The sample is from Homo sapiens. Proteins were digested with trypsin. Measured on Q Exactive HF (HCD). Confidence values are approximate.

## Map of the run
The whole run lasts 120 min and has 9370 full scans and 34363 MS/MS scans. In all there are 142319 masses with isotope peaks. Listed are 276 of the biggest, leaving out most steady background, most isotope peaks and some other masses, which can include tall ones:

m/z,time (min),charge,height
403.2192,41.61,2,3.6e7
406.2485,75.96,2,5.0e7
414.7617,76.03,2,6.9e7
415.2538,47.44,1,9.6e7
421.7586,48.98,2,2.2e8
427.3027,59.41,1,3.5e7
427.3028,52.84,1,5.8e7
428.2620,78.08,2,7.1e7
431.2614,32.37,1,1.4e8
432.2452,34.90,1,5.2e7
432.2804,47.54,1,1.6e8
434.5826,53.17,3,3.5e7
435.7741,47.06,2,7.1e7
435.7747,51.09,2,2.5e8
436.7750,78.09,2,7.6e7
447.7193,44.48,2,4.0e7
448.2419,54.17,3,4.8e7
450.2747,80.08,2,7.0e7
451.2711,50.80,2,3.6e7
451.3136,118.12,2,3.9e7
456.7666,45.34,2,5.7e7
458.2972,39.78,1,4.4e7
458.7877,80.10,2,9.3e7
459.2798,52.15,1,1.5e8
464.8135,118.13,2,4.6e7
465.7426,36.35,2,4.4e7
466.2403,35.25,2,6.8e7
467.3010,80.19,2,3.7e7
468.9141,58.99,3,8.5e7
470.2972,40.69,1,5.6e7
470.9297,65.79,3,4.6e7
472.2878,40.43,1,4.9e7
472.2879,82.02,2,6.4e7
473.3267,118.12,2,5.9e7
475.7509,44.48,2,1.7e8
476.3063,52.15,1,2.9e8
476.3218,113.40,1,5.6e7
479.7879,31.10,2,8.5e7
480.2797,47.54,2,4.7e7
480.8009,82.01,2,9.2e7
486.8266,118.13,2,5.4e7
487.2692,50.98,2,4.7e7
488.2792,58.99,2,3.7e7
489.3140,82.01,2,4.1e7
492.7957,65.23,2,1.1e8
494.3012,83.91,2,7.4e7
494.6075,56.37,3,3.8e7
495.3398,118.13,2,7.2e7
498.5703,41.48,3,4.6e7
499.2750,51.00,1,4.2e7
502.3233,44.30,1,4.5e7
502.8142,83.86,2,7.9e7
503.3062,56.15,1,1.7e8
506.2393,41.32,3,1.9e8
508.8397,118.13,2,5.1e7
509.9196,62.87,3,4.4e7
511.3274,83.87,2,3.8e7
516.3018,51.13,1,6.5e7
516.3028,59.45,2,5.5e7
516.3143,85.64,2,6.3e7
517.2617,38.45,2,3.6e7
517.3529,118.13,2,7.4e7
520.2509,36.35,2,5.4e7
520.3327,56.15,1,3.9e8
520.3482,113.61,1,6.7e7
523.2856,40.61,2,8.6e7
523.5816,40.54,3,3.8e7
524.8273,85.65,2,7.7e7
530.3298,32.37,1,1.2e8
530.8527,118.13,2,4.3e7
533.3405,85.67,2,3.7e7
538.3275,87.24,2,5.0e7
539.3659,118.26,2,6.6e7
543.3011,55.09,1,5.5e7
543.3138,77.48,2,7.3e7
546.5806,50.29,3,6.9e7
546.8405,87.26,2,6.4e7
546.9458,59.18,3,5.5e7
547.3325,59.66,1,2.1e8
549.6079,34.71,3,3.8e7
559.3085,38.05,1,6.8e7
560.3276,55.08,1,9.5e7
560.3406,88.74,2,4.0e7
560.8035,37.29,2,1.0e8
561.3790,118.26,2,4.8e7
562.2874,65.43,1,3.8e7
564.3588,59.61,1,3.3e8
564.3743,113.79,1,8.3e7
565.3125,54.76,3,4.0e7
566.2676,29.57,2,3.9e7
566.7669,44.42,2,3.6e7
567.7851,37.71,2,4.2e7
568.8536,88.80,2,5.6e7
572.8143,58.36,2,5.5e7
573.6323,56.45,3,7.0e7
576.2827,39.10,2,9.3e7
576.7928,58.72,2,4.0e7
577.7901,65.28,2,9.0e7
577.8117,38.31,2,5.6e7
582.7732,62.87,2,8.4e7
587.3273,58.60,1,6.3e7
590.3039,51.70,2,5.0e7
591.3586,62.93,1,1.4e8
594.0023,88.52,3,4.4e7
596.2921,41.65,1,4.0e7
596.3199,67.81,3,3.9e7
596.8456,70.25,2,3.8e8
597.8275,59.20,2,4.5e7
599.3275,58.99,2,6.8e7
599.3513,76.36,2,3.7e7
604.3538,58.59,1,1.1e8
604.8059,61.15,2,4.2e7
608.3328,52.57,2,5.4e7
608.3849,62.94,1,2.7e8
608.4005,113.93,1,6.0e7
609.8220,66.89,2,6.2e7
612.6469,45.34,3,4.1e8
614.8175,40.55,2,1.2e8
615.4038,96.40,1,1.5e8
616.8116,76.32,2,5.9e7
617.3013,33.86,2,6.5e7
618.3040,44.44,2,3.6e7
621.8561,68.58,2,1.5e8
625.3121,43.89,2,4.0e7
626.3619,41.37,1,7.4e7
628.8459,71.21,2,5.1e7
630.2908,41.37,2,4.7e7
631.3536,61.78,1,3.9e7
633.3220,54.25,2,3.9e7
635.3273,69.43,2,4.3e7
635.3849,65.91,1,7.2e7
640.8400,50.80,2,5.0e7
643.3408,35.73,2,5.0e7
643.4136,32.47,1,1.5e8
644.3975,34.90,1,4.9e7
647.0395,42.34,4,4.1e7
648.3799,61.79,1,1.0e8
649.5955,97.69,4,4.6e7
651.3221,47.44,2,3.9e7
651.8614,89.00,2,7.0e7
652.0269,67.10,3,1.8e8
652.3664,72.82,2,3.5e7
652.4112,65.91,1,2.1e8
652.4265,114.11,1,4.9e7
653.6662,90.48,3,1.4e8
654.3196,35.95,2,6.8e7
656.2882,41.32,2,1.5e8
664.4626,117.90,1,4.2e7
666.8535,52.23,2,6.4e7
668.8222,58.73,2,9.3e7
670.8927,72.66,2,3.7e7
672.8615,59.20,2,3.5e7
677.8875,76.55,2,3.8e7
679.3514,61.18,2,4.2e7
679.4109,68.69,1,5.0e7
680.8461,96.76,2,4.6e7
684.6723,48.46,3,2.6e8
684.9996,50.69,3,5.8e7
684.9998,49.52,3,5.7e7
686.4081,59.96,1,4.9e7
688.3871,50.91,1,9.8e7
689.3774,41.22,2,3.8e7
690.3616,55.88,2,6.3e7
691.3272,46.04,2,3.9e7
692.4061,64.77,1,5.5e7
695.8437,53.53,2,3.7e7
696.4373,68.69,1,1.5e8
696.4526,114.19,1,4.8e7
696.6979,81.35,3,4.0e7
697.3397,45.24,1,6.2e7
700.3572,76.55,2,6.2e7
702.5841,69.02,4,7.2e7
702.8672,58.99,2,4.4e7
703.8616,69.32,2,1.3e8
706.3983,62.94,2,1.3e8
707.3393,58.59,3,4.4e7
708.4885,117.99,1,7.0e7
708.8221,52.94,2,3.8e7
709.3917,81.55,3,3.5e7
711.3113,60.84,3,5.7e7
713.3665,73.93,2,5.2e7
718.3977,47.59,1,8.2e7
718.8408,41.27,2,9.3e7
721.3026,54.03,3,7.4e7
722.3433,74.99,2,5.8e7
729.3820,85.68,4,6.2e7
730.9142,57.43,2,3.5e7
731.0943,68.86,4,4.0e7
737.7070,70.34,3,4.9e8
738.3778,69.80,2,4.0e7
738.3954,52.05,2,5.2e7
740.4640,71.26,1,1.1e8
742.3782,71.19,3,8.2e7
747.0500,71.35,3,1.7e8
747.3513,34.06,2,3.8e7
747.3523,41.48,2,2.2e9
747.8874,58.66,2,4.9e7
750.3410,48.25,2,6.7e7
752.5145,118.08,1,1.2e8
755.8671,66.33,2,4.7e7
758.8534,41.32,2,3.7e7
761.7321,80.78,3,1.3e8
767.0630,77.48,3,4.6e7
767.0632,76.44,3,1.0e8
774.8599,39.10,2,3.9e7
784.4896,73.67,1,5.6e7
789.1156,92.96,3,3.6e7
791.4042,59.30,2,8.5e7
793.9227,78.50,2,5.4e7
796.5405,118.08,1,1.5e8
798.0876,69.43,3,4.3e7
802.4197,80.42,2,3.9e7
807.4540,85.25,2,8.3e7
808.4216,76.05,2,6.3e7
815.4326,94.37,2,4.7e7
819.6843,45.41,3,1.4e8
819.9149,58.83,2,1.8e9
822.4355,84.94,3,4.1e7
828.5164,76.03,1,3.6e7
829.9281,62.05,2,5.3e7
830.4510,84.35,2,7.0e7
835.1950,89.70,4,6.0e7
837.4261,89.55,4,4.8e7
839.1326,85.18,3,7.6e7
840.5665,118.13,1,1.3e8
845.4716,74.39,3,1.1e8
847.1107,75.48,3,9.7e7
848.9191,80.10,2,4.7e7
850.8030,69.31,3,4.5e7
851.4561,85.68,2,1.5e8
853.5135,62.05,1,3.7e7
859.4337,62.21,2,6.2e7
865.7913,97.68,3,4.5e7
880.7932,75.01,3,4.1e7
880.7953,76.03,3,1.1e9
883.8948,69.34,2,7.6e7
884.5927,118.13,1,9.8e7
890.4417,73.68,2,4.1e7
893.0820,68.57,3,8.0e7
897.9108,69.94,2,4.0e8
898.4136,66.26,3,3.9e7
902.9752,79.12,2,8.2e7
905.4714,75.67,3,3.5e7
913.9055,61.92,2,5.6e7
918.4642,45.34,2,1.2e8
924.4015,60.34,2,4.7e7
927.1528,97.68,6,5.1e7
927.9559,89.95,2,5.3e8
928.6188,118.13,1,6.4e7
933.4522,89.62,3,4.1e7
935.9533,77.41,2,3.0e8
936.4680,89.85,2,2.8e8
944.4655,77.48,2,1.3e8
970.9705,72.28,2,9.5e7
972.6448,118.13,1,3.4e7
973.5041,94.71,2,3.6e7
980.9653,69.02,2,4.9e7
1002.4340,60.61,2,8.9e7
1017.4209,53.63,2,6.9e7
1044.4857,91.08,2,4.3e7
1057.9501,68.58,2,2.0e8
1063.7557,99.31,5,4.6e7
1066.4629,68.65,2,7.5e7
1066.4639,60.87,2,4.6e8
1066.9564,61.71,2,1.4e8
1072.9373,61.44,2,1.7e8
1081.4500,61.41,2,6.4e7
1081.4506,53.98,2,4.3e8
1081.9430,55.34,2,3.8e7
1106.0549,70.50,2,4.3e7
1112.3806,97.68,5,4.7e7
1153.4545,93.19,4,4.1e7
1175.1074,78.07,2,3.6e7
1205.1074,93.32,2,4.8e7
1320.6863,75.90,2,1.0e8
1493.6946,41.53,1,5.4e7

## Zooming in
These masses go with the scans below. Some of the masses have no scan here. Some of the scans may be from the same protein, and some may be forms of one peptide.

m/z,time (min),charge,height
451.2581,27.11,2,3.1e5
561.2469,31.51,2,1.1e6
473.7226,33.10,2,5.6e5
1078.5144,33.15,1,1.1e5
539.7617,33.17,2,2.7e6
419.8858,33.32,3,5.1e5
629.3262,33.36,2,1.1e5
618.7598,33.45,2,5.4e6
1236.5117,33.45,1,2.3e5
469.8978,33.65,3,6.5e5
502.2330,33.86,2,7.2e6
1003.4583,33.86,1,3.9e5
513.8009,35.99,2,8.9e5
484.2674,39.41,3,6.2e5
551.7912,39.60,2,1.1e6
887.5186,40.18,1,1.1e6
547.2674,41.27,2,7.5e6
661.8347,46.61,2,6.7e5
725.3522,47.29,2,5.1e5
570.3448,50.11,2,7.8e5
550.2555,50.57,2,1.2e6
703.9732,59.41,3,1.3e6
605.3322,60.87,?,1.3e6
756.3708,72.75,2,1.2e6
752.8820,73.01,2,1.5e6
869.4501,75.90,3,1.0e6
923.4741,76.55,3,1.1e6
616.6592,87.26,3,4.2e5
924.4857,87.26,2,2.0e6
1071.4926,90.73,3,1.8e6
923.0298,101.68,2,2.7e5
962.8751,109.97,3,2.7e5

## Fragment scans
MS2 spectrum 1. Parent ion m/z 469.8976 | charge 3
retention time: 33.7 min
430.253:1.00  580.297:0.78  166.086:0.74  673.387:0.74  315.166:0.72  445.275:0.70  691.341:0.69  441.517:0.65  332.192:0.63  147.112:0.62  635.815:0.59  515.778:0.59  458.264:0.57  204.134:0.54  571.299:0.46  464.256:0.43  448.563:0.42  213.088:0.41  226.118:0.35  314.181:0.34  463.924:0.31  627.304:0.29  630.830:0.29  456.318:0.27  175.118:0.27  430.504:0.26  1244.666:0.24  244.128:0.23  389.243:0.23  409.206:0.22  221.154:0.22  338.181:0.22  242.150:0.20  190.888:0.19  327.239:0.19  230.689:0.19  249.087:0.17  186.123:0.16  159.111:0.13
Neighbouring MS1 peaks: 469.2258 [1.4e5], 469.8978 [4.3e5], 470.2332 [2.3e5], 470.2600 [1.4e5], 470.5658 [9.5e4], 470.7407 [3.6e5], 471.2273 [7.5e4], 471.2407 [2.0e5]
Peptide call: M[Oxidation]TEDNKDLIQGK - very strong, 99%
Labelled peaks: 147.112 y_1, 186.123 y_2-H2O, 204.134 y_2, 242.150 int. IQ, 244.128 int. KD, 249.087 b_2, 314.181 y_3-H2O, 315.166 y_3-NH3, 332.192 y_3, 445.275 y_4, 448.563 parent-CH4SO³⁺, 458.264 y_8²⁺, 515.778 y_9²⁺, 571.299 y_10-H2O²⁺, 580.297 y_10²⁺, 630.830 y_11²⁺, 673.387 y_6

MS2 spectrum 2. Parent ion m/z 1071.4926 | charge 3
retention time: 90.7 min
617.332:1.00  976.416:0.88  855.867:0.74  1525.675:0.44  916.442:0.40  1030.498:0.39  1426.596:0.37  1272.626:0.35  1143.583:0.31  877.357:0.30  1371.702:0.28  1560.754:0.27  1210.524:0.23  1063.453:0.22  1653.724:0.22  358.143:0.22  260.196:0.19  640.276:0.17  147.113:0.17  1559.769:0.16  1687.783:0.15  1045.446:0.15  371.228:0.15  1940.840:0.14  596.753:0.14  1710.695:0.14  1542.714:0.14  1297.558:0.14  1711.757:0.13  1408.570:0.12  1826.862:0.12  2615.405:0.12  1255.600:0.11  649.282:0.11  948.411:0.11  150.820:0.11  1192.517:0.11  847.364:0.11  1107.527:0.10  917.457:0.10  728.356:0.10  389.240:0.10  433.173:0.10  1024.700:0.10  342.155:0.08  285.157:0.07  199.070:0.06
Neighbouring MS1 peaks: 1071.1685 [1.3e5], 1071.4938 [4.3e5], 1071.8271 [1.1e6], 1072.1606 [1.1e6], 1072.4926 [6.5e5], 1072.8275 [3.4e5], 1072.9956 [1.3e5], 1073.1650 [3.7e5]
Peptide call: HGFESGDFVSFSEVQGMVELNGNQPMEIK - very strong, 99%
Labelled peaks: 147.113 y_1, 260.196 y_2, 285.157 int. VQG, 342.155 b_3, 358.143 int. PME, 371.228 y_3-H2O, 389.240 y_3, 596.753 b_11-H2O²⁺, 617.332 y_5, 640.276 b_12-H2O²⁺, 649.282 b_12²⁺, 728.356 y_6-NH3, 847.364 b_16-NH3²⁺, 855.867 b_16²⁺, 877.357 b_8, 916.442 y_8, 976.416 b_9, 1030.498 y_9, 1045.446 b_10-H2O, 1063.453 b_10, 1143.583 y_10, 1192.517 b_11-H2O, 1210.524 b_11, 1255.600 y_11-NH3, 1272.626 y_11, 1297.558 b_12, 1371.702 y_12, 1408.570 b_13-H2O, 1426.596 b_13, 1525.675 b_14, 1542.714 y_14-NH3, 1559.769 y_14, 1653.724 b_15, 1687.783 y_15, 1940.840 b_18

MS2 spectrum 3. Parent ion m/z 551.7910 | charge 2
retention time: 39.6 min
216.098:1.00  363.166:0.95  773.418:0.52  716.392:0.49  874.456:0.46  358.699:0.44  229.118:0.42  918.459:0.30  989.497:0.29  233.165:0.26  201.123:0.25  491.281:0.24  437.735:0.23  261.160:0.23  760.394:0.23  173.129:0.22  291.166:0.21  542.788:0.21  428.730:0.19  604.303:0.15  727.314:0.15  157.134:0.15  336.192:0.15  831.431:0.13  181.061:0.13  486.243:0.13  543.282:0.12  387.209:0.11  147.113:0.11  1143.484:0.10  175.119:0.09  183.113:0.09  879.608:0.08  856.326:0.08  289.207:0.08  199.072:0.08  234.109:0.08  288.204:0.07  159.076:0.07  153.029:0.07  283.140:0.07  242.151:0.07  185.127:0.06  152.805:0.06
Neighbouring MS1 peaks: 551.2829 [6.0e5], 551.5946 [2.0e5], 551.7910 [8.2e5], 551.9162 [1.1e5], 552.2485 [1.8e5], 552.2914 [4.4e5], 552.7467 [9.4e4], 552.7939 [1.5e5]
Peptide call: LDTGPQSLSGK - very strong, 99%
Labelled peaks: 147.113 y_1, 159.076 int. TG, 201.123 a_2, 216.098 int. QS, 229.118 b_2, 283.140 int. GPQ, 291.166 y_3, 358.699 y_7²⁺, 387.209 y_8²⁺, 428.730 y_9-H2O²⁺, 437.735 y_9²⁺, 486.243 y_10-H2O²⁺, 491.281 y_5, 542.788 parent-H2O²⁺, 543.282 parent-NH3²⁺, 716.392 y_7, 773.418 y_8, 874.456 y_9, 989.497 y_10

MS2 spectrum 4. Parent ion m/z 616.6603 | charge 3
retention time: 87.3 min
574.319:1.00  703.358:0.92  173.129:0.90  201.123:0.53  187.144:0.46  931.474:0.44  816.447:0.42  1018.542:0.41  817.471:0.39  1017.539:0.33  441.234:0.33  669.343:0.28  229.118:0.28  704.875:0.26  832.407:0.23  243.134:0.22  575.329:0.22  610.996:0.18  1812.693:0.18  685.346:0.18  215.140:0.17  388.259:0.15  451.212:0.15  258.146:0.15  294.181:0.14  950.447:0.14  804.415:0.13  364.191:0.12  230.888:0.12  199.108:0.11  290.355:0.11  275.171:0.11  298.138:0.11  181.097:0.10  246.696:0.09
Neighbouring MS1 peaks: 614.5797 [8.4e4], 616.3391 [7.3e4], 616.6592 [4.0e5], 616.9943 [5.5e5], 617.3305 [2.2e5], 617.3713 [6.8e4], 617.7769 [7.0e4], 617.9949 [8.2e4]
Peptide call: SIYPTLEIDIEGELQK - very strong, 99%
Labelled peaks: 173.129 a_2, 181.097 int. PT-H2O, 187.144 int. TL-CO, 199.108 int. PT, 201.123 b_2, 215.140 int. TL, 229.118 int. ID, 243.134 int. LE, 258.146 y_2-NH3, 275.171 y_2, 364.191 b_3, 388.259 y_3, 441.234 int. PTLE, 574.319 y_5, 669.343 int. PTLEID, 685.346 y_6-H2O, 703.358 y_6, 804.415 b_7, 816.447 y_7, 931.474 y_8

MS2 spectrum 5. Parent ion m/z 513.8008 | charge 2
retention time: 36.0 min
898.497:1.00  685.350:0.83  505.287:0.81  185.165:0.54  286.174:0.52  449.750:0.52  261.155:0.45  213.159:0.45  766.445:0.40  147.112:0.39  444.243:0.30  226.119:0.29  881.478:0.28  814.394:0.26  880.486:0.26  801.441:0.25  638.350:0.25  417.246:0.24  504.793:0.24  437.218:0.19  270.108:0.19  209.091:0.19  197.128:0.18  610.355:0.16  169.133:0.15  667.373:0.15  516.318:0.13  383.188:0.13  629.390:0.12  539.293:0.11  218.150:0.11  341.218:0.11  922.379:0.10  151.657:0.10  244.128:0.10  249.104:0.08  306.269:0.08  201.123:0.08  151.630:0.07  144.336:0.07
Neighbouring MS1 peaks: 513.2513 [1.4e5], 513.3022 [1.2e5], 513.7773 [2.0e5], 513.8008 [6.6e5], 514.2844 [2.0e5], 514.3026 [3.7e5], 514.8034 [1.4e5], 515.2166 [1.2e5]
Peptide call: KPGDLVGVNK - very strong, 99%
Labelled peaks: 147.112 y_1, 185.165 int. LV-CO, 213.159 int. LV, 244.128 y_2-NH3, 261.155 y_2, 270.108 int. PGD, 383.188 int. PGDL, 417.246 y_4, 449.750 y_9²⁺, 504.793 parent-H2O²⁺, 505.287 parent-NH3²⁺, 516.318 y_5, 610.355 b_6, 629.390 y_6, 667.373 b_7, 766.445 b_8, 801.441 y_8, 880.486 b_9, 881.478 y_9-NH3, 898.497 y_9

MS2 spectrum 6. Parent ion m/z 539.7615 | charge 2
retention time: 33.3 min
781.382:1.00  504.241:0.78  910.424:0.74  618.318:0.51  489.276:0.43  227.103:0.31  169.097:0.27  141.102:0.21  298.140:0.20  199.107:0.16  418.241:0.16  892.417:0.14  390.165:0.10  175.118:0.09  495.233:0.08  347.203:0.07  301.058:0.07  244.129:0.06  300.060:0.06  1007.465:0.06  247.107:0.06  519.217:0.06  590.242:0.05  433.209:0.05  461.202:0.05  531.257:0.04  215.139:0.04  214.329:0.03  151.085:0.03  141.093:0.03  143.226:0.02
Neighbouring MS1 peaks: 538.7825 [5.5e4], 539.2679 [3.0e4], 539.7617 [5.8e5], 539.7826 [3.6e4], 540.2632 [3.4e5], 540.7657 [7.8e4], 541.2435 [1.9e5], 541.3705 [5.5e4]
Peptide call: APEYEAAATR - very strong, 99%
Labelled peaks: 141.102 a_2, 151.085 b_2-H2O, 169.097 b_2, 175.118 y_1, 199.107 int. PE-CO, 227.103 int. PE, 244.129 int. AAT, 298.140 b_3, 347.203 y_3, 390.165 int. PEY, 418.241 y_4, 433.209 a_4, 461.202 b_4, 489.276 y_5, 495.233 y_9-H2O²⁺, 504.241 y_9²⁺, 590.242 b_5, 618.318 y_6, 781.382 y_7, 892.417 y_8-H2O, 910.424 y_8, 1007.465 y_9

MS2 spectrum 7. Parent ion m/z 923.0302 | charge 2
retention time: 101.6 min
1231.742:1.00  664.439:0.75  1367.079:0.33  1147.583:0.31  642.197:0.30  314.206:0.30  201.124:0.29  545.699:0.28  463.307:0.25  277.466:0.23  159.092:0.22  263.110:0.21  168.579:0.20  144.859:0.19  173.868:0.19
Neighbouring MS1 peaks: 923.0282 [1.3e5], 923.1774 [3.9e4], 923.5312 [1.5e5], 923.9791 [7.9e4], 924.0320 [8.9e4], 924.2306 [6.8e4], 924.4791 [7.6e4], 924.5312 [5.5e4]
Peptide call: TVLWNPEDLIPLPIPK - strong, 90%
Labelled peaks: 159.092 immonium W, 201.124 b_2, 314.206 b_3, 664.439 y_6, 1231.742 y_11

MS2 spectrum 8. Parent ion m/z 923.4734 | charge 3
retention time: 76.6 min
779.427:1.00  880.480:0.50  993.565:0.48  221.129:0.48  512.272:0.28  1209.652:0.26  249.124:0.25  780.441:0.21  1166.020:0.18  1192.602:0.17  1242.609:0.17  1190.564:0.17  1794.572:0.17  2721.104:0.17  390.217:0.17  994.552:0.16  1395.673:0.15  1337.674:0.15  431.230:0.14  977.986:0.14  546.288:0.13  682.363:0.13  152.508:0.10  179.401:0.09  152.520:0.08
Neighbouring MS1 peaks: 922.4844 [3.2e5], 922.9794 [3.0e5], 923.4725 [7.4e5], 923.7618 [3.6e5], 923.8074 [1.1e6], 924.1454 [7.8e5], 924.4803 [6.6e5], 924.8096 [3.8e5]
Peptide call: unassigned

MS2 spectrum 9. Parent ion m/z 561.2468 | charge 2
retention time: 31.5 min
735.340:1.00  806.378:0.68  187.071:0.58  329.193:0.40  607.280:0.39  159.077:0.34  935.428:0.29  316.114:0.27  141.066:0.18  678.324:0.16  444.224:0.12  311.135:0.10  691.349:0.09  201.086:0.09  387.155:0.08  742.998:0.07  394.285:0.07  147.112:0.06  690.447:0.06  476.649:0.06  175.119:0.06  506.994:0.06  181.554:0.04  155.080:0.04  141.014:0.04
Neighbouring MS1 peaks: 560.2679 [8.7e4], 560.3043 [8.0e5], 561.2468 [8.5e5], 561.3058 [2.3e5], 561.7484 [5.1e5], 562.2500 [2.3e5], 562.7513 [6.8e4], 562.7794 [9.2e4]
Peptide call: GEEAGAYDGPR - very strong, 99%
Labelled peaks: 155.080 int. GP, 159.077 a_2, 175.119 y_1, 187.071 b_2, 201.086 int. EA, 316.114 b_3, 329.193 y_3, 387.155 b_4, 444.224 y_4, 607.280 y_5, 678.324 y_6, 735.340 y_7, 806.378 y_8, 935.428 y_9

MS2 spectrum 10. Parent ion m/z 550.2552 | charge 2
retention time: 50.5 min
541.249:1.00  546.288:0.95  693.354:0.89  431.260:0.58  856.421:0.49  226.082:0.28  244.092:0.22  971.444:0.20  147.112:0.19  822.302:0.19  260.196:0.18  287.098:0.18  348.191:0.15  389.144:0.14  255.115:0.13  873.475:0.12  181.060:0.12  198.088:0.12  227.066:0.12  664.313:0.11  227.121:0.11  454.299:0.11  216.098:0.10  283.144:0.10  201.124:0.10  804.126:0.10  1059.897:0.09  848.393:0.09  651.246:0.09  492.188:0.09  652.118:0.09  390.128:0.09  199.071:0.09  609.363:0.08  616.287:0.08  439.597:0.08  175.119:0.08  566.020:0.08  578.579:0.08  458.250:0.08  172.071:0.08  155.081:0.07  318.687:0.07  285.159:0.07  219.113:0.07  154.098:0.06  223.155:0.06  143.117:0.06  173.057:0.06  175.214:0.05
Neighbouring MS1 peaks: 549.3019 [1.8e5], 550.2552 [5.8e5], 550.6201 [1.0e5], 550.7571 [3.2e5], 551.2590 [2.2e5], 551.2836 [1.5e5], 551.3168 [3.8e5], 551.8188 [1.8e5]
Peptide call: QDYFDGNLK - very strong, 99%
Labelled peaks: 147.112 y_1, 172.071 int. GN, 173.057 int. DG, 216.098 a_2, 226.082 b_2-H2O, 227.066 b_2-NH3, 244.092 b_2, 260.196 y_2, 287.098 int. DGN, 389.144 b_3-H2O, 390.128 b_3-NH3, 431.260 y_4, 541.249 parent-H2O²⁺, 546.288 y_5, 651.246 b_5-H2O, 693.354 y_6, 822.302 b_7-H2O, 856.421 y_7, 971.444 y_8

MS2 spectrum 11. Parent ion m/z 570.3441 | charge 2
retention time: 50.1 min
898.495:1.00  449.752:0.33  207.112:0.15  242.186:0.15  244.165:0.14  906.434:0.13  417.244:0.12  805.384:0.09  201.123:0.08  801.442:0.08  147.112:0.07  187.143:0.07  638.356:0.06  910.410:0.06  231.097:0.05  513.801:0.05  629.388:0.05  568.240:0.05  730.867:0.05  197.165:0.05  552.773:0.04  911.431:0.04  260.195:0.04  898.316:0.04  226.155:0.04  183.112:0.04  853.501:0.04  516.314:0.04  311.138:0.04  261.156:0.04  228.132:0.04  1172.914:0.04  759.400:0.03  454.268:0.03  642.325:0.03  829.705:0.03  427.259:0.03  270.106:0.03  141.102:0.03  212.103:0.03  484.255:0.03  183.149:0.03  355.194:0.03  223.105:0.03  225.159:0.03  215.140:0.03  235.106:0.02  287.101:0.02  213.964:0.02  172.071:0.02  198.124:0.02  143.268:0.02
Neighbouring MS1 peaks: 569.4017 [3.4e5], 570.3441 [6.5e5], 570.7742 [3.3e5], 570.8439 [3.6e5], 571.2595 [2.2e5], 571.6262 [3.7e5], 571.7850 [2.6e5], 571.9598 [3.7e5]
Against scan 5, the neutral mass is about 113.09 Da heavier. The peaks in common include scan 5's y_1, y_2, y_4, y_5, y_8, y_9 and y_9²⁺.
Peptide call: LKPGDLVGVNK - very strong, 99%
Labelled peaks: 147.112 y_1, 225.159 b_2-NH3, 226.155 int. KP, 242.186 b_2, 261.156 y_2, 270.106 int. PGD, 417.244 y_4, 449.752 y_9²⁺, 513.801 y_10²⁺, 516.314 y_5, 801.442 y_8, 898.495 y_9

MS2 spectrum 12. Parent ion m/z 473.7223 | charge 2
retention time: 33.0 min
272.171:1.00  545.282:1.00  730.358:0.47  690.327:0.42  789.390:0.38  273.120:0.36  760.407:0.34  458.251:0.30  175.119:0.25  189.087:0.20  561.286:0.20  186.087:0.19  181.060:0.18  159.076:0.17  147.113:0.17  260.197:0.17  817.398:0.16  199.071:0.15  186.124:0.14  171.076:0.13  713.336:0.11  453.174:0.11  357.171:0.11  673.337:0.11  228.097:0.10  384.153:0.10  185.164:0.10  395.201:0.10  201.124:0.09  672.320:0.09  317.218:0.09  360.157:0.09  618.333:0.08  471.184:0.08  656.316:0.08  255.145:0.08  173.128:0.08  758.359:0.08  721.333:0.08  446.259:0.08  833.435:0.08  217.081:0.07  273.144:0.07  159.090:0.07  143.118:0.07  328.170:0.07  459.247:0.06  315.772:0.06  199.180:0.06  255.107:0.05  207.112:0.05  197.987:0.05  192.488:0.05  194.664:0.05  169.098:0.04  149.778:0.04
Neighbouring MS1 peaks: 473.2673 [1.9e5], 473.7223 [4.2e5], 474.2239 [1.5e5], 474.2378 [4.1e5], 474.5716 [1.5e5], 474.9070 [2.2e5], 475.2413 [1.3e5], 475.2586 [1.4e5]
Peptide call: ESGQSWPR - very strong, 99%
Labelled peaks: 159.090 immonium W, 175.119 y_1, 186.087 int. GQ, 189.087 a_2, 199.071 b_2-H2O, 217.081 b_2, 255.107 int. SGQ-H2O, 255.145 y_2-NH3, 272.171 y_2, 273.120 int. SGQ, 273.144 y_4²⁺, 328.170 y_5-H2O²⁺, 357.171 y_6-NH3²⁺, 384.153 b_4-H2O, 458.251 y_3, 471.184 b_5-H2O, 545.282 y_4, 656.316 y_5-NH3, 673.337 y_5, 713.336 y_6-NH3, 730.358 y_6, 817.398 y_7

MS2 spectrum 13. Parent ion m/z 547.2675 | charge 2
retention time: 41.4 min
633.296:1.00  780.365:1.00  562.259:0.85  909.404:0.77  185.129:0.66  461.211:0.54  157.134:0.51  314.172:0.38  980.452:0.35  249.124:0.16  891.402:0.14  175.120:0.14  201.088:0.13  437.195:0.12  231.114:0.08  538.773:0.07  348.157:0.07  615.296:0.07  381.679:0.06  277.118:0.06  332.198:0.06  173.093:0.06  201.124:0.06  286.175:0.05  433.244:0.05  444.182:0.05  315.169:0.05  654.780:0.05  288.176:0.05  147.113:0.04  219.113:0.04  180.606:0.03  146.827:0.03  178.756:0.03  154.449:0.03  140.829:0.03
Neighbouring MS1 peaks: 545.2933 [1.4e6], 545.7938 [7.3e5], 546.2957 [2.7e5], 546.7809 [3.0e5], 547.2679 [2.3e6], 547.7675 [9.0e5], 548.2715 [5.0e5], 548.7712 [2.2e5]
Peptide call: IAEAGSRM[Oxidation]DK - weak, 60% or something else - weak, 40%
Labelled peaks: 147.113 y_1, 157.134 a_2, 173.093 int. AE-CO, 185.129 b_2, 201.088 int. AE, 286.175 a_3, 314.172 b_3, 381.679 y_7-H2O²⁺, 780.365 y_7, 891.402 y_8-H2O, 909.404 y_8, 980.452 y_9

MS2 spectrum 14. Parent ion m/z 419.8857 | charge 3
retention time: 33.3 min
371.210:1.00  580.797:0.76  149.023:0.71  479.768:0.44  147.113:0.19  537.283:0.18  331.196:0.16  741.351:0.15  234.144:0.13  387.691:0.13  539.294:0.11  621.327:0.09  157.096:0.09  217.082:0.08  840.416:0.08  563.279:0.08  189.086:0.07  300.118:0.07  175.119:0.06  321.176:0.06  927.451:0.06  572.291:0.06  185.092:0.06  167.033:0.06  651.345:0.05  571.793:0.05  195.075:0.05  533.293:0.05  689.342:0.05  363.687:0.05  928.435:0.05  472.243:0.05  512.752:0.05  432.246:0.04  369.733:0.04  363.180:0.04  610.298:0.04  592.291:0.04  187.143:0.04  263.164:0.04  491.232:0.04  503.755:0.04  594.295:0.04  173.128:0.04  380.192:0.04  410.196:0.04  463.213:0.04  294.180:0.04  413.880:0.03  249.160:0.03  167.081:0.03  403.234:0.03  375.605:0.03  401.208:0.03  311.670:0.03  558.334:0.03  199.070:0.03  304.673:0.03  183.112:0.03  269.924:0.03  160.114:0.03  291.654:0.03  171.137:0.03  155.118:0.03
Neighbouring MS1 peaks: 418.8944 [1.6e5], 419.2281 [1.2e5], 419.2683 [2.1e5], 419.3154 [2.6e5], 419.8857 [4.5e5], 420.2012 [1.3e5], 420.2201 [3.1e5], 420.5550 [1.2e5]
Peptide call: PSDLRPGDVSSK - very strong, 99%
Labelled peaks: 147.113 y_1, 157.096 a_2, 167.081 b_2-H2O, 185.092 b_2, 234.144 y_2, 300.118 b_3, 321.176 y_3, 413.880 parent-H2O³⁺, 479.768 y_9²⁺, 503.755 b_10-H2O²⁺, 512.752 b_10²⁺, 537.283 y_10²⁺, 571.793 y_11-H2O²⁺, 572.291 y_11-H2O²⁺+i, 580.797 y_11²⁺, 592.291 y_6, 689.342 y_7

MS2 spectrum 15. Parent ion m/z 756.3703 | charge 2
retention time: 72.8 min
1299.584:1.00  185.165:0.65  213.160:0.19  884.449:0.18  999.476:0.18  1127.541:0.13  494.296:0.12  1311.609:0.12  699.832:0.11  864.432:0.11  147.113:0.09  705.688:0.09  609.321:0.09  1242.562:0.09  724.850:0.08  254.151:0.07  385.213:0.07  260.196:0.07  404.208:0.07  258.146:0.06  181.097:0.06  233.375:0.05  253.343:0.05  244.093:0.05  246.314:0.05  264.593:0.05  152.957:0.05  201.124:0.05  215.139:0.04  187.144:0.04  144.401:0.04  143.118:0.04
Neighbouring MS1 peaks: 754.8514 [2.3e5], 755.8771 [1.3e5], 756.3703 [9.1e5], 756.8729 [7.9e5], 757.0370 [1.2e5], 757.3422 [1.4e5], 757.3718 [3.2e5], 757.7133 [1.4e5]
Peptide call: LVGDQDQFDSFLK - very strong, 99%
Labelled peaks: 147.113 y_1, 185.165 a_2, 213.160 b_2, 244.093 int. DQ, 260.196 y_2, 494.296 y_4, 609.321 y_5, 699.832 y_12²⁺, 884.449 y_7, 999.476 y_8, 1127.541 y_9, 1242.562 y_10, 1299.584 y_11

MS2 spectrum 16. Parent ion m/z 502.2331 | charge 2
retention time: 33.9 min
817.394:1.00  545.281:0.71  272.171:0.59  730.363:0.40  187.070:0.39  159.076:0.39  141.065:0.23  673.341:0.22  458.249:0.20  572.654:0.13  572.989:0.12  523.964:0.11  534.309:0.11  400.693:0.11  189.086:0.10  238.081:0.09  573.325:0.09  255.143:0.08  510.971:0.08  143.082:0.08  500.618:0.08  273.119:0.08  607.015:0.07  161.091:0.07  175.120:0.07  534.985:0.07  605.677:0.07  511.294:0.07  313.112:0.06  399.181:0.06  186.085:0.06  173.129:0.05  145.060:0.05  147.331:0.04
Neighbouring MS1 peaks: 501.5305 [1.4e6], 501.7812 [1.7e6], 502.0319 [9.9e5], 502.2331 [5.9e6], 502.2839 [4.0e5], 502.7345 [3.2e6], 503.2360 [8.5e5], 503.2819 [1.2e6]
Compared with scan 12, the neutral mass is about 57.02 Da heavier. The peaks in common include scan 12's y_1, y_2, y_3, y_4, y_5, y_6 and y_7.
Peptide call: GESGQSWPR - very strong, 99%
Labelled peaks: 145.060 int. SG, 159.076 a_2, 175.120 y_1, 186.085 int. GQ, 187.070 b_2, 255.143 y_2-NH3, 272.171 y_2, 273.119 int. SGQ, 313.112 b_4-H2O, 458.249 y_3, 545.281 y_4, 673.341 y_5, 730.363 y_6, 817.394 y_7

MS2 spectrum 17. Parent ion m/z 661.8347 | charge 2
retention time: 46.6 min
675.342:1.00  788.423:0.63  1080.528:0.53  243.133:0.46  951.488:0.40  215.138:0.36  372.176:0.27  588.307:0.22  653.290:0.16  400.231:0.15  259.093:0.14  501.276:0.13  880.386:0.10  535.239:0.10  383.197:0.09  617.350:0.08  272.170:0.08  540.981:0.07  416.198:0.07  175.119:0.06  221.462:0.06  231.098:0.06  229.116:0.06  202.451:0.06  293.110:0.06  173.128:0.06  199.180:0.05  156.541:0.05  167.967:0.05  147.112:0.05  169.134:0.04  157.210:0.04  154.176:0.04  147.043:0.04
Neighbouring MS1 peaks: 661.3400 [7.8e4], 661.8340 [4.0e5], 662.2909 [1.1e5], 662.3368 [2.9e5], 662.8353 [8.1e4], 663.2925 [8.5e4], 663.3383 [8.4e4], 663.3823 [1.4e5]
Peptide call: LEEYLSSTPQR - very strong, 99%
Labelled peaks: 175.119 y_1, 215.138 a_2, 231.098 int. EE-CO, 243.133 b_2, 259.093 int. EE, 293.110 int. EY, 372.176 b_3, 400.231 y_3, 501.276 y_4, 535.239 b_4, 588.307 y_5, 675.342 y_6, 788.423 y_7, 951.488 y_8, 1080.528 y_9

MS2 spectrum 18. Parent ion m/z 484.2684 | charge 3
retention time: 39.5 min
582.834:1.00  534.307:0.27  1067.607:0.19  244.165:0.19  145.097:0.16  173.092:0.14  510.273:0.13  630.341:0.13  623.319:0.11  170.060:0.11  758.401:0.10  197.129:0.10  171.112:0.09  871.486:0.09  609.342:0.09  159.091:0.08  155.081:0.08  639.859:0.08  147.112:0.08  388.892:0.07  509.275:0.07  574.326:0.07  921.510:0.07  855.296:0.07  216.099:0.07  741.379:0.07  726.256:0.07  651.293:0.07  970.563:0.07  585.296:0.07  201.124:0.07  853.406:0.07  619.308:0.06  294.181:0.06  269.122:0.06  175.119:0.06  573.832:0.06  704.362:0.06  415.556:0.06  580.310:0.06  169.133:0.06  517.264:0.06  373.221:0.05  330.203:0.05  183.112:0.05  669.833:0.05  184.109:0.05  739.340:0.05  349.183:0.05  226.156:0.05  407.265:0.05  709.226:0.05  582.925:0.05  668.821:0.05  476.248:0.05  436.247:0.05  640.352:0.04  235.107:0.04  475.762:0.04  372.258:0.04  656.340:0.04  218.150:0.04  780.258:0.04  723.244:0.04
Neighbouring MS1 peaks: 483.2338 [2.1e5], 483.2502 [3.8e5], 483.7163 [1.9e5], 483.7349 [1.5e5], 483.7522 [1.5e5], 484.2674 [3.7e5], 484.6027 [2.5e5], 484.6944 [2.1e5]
Peptide call: ATNPPVIQEEKPK - very strong, 99%
Labelled peaks: 145.097 a_2, 147.112 y_1, 155.081 b_2-H2O, 169.133 int. PV-CO, 173.092 b_2, 197.129 int. PV, 216.099 int. TN, 226.156 y_2-H2O, 244.165 y_2, 269.122 b_3-H2O, 294.181 int. PPV, 372.258 y_3, 388.892 y_10³⁺, 407.265 int. PPVI, 436.247 y_7²⁺, 534.307 y_9²⁺, 573.832 y_10-H2O²⁺, 574.326 y_10-NH3²⁺, 580.310 b_6, 582.834 y_10²⁺, 630.341 y_5, 639.859 y_11²⁺, 741.379 y_6-NH3, 758.401 y_6, 871.486 y_7, 970.563 y_8, 1067.607 y_9

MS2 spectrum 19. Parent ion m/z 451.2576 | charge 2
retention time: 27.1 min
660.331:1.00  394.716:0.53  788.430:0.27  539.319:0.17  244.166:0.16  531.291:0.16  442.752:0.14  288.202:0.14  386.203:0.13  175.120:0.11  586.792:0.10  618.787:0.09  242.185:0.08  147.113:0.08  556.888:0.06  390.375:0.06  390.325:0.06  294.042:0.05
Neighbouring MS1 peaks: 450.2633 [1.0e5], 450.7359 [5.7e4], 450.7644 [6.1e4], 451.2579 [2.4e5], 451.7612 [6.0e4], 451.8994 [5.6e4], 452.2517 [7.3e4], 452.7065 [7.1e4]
Peptide call: IKENELR - very strong, 99%
Labelled peaks: 175.120 y_1, 242.185 b_2, 288.202 y_2, 386.203 y_6-NH3²⁺, 394.716 y_6²⁺, 442.752 parent-NH3²⁺, 531.291 y_4, 660.331 y_5, 788.430 y_6

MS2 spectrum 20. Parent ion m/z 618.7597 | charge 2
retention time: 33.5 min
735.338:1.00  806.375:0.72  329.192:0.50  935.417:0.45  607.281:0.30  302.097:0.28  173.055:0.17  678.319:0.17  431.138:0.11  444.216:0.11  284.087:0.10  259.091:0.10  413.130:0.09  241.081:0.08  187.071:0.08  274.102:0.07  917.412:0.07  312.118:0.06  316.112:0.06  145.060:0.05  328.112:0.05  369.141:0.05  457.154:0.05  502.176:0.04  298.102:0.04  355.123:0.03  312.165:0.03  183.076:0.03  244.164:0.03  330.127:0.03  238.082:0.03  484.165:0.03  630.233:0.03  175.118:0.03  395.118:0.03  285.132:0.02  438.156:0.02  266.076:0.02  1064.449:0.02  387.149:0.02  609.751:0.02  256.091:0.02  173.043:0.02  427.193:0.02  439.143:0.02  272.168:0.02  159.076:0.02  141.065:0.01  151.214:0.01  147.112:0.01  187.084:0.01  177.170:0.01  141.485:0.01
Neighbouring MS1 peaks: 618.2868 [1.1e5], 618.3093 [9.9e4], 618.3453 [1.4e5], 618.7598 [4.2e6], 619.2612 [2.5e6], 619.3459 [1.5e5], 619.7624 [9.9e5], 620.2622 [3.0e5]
Relative to scan 9, this peptide measures about 115.03 Da heavier. The peaks in common include that scan's y_1, y_3, y_4, y_5, y_6, y_7, y_8 and y_9. Shifted by that mass: scan 9's b_2 to 302.097 (b_3 here), b_3 to 431.138 (b_4 here), b_4 to 502.176 (b_5 here).
Peptide call: DGEEAGAYDGPR - very strong, 99%
Labelled peaks: 145.060 a_2, 159.076 int. GE-CO, 173.055 b_2, 175.118 y_1, 187.071 int. GE, 241.081 int. EE-H2O, 259.091 int. EE, 272.168 y_2, 274.102 a_3, 284.087 b_3-H2O, 298.102 int. GEE-H2O, 302.097 b_3, 312.118 int. EEA-H2O, 312.165 y_3-NH3, 316.112 int. GEE, 329.192 y_3, 330.127 int. EEA, 387.149 int. GEEA, 413.130 b_4-H2O, 427.193 y_4-NH3, 431.138 b_4, 444.216 y_4, 484.165 b_5-H2O, 502.176 b_5, 607.281 y_5, 609.751 parent-H2O²⁺, 630.233 b_7, 678.319 y_6, 735.338 y_7, 806.375 y_8, 917.412 y_9-H2O, 935.417 y_9, 1064.449 y_10

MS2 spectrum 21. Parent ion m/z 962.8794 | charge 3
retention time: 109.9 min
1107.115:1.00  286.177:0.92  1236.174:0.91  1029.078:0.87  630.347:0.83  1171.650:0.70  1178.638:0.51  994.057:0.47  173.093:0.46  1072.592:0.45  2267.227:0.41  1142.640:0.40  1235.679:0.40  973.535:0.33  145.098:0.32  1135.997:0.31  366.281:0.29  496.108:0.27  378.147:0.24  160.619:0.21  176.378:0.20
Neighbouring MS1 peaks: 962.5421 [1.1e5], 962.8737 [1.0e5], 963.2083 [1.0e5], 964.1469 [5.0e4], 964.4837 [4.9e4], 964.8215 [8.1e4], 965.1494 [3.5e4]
Peptide call: unknown

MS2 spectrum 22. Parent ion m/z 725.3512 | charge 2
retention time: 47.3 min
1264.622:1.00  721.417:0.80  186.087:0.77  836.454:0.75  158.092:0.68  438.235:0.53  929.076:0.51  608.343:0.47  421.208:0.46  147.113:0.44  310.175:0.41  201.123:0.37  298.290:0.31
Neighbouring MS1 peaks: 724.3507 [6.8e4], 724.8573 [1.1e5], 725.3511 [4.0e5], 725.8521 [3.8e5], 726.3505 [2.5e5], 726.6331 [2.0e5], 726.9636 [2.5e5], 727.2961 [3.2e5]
Peptide call: NAGNEQDLGIQYK - very strong, 99%
Labelled peaks: 147.113 y_1, 158.092 a_2, 186.087 b_2, 310.175 y_2, 421.208 y_3-NH3, 438.235 y_3, 608.343 y_5, 721.417 y_6, 836.454 y_7, 1264.622 y_11

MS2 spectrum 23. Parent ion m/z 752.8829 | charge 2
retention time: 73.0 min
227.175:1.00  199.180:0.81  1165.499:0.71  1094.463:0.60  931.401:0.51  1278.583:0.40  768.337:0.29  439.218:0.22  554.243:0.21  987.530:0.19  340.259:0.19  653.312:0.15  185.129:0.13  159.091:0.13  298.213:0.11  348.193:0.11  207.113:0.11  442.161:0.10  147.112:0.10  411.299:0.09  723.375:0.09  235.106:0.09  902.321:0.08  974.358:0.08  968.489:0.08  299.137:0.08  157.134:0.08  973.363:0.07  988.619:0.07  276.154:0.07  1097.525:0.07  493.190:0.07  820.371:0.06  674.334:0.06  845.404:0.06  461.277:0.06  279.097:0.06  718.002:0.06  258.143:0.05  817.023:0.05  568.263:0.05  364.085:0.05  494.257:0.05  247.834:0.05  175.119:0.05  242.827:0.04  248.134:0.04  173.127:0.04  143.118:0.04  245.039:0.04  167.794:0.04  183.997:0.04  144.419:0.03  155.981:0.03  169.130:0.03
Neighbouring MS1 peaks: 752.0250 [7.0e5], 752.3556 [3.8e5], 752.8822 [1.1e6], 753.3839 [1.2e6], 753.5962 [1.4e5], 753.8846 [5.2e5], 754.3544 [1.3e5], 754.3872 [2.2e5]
Peptide call: LLIAYYDVDYEK - very strong, 99%
Labelled peaks: 147.112 y_1, 157.134 int. IA-CO, 185.129 int. IA, 199.180 a_2, 207.113 int. AY-CO, 227.175 b_2, 235.106 int. AY, 258.143 y_2-H2O, 276.154 y_2, 279.097 int. YD, 298.213 int. LIA, 340.259 b_3, 348.193 int. IAY, 411.299 b_4, 439.218 y_3, 442.161 int. YYD, 461.277 int. LIAY, 493.190 int. YDVD, 554.243 y_4, 653.312 y_5, 768.337 y_6, 931.401 y_7, 1094.463 y_8, 1165.499 y_9, 1278.583 y_10

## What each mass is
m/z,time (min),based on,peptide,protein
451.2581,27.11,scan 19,IKENELR,SMC2 (or a close relative)
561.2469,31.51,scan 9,GEEAGAYDGPR,PDIA3
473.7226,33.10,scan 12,ESGQSWPR,PTGES3
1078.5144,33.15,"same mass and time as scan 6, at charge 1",APEYEAAATR,PDIA3
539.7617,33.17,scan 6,APEYEAAATR,PDIA3
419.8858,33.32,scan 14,PSDLRPGDVSSK,CALD1
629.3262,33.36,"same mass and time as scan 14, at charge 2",PSDLRPGDVSSK,CALD1
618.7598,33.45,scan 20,DGEEAGAYDGPR,PDIA3
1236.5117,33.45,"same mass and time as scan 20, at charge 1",DGEEAGAYDGPR,PDIA3
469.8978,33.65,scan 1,M[Oxidation]TEDNKDLIQGK,PDIA3
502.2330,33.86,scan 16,GESGQSWPR,PTGES3
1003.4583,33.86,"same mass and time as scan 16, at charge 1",GESGQSWPR,PTGES3
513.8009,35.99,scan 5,KPGDLVGVNK,PSMC3
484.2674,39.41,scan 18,ATNPPVIQEEKPK,PDIA3
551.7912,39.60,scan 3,LDTGPQSLSGK,GTF2F1
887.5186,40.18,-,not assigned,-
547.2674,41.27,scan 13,IAEAGSRM[Oxidation]DK (uncertain),"CTNNA1 (or a close relative), if the peptide is right"
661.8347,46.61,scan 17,LEEYLSSTPQR,DAD1
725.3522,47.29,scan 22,NAGNEQDLGIQYK,CTNNA1
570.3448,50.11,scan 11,LKPGDLVGVNK,PSMC3
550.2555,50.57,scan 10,QDYFDGNLK,PDIA3
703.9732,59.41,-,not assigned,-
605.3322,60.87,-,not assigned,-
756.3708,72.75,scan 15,LVGDQDQFDSFLK,RNPEP
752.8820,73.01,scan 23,LLIAYYDVDYEK,PDIA3
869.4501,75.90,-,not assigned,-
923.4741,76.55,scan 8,not assigned,-
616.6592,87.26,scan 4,SIYPTLEIDIEGELQK,ADSS2
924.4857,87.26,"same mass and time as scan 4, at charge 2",SIYPTLEIDIEGELQK,ADSS2
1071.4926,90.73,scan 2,HGFESGDFVSFSEVQGMVELNGNQPMEIK,UBA1
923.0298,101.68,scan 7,TVLWNPEDLIPLPIPK,ZC3H4
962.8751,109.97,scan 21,not assigned,-

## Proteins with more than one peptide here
- Scans 1, 6, 9, 10, 18, 20 and 23: 7 peptides of Protein disulfide-isomerase A3 (PDIA3, P30101). These scans cover residues 64-73, 108-119, 247-258, 260-271, 354-362 and 484-496 of its 505 residues.
- Scans 5 and 11: 2 peptides of 26S proteasome regulatory subunit 6A (PSMC3, P17980). These scans cover residues 145-155 of its 439 residues.
- Scans 12 and 16: 2 peptides of Prostaglandin E synthase 3 (PTGES3, Q15185). These scans cover residues 80-88 of its 160 residues.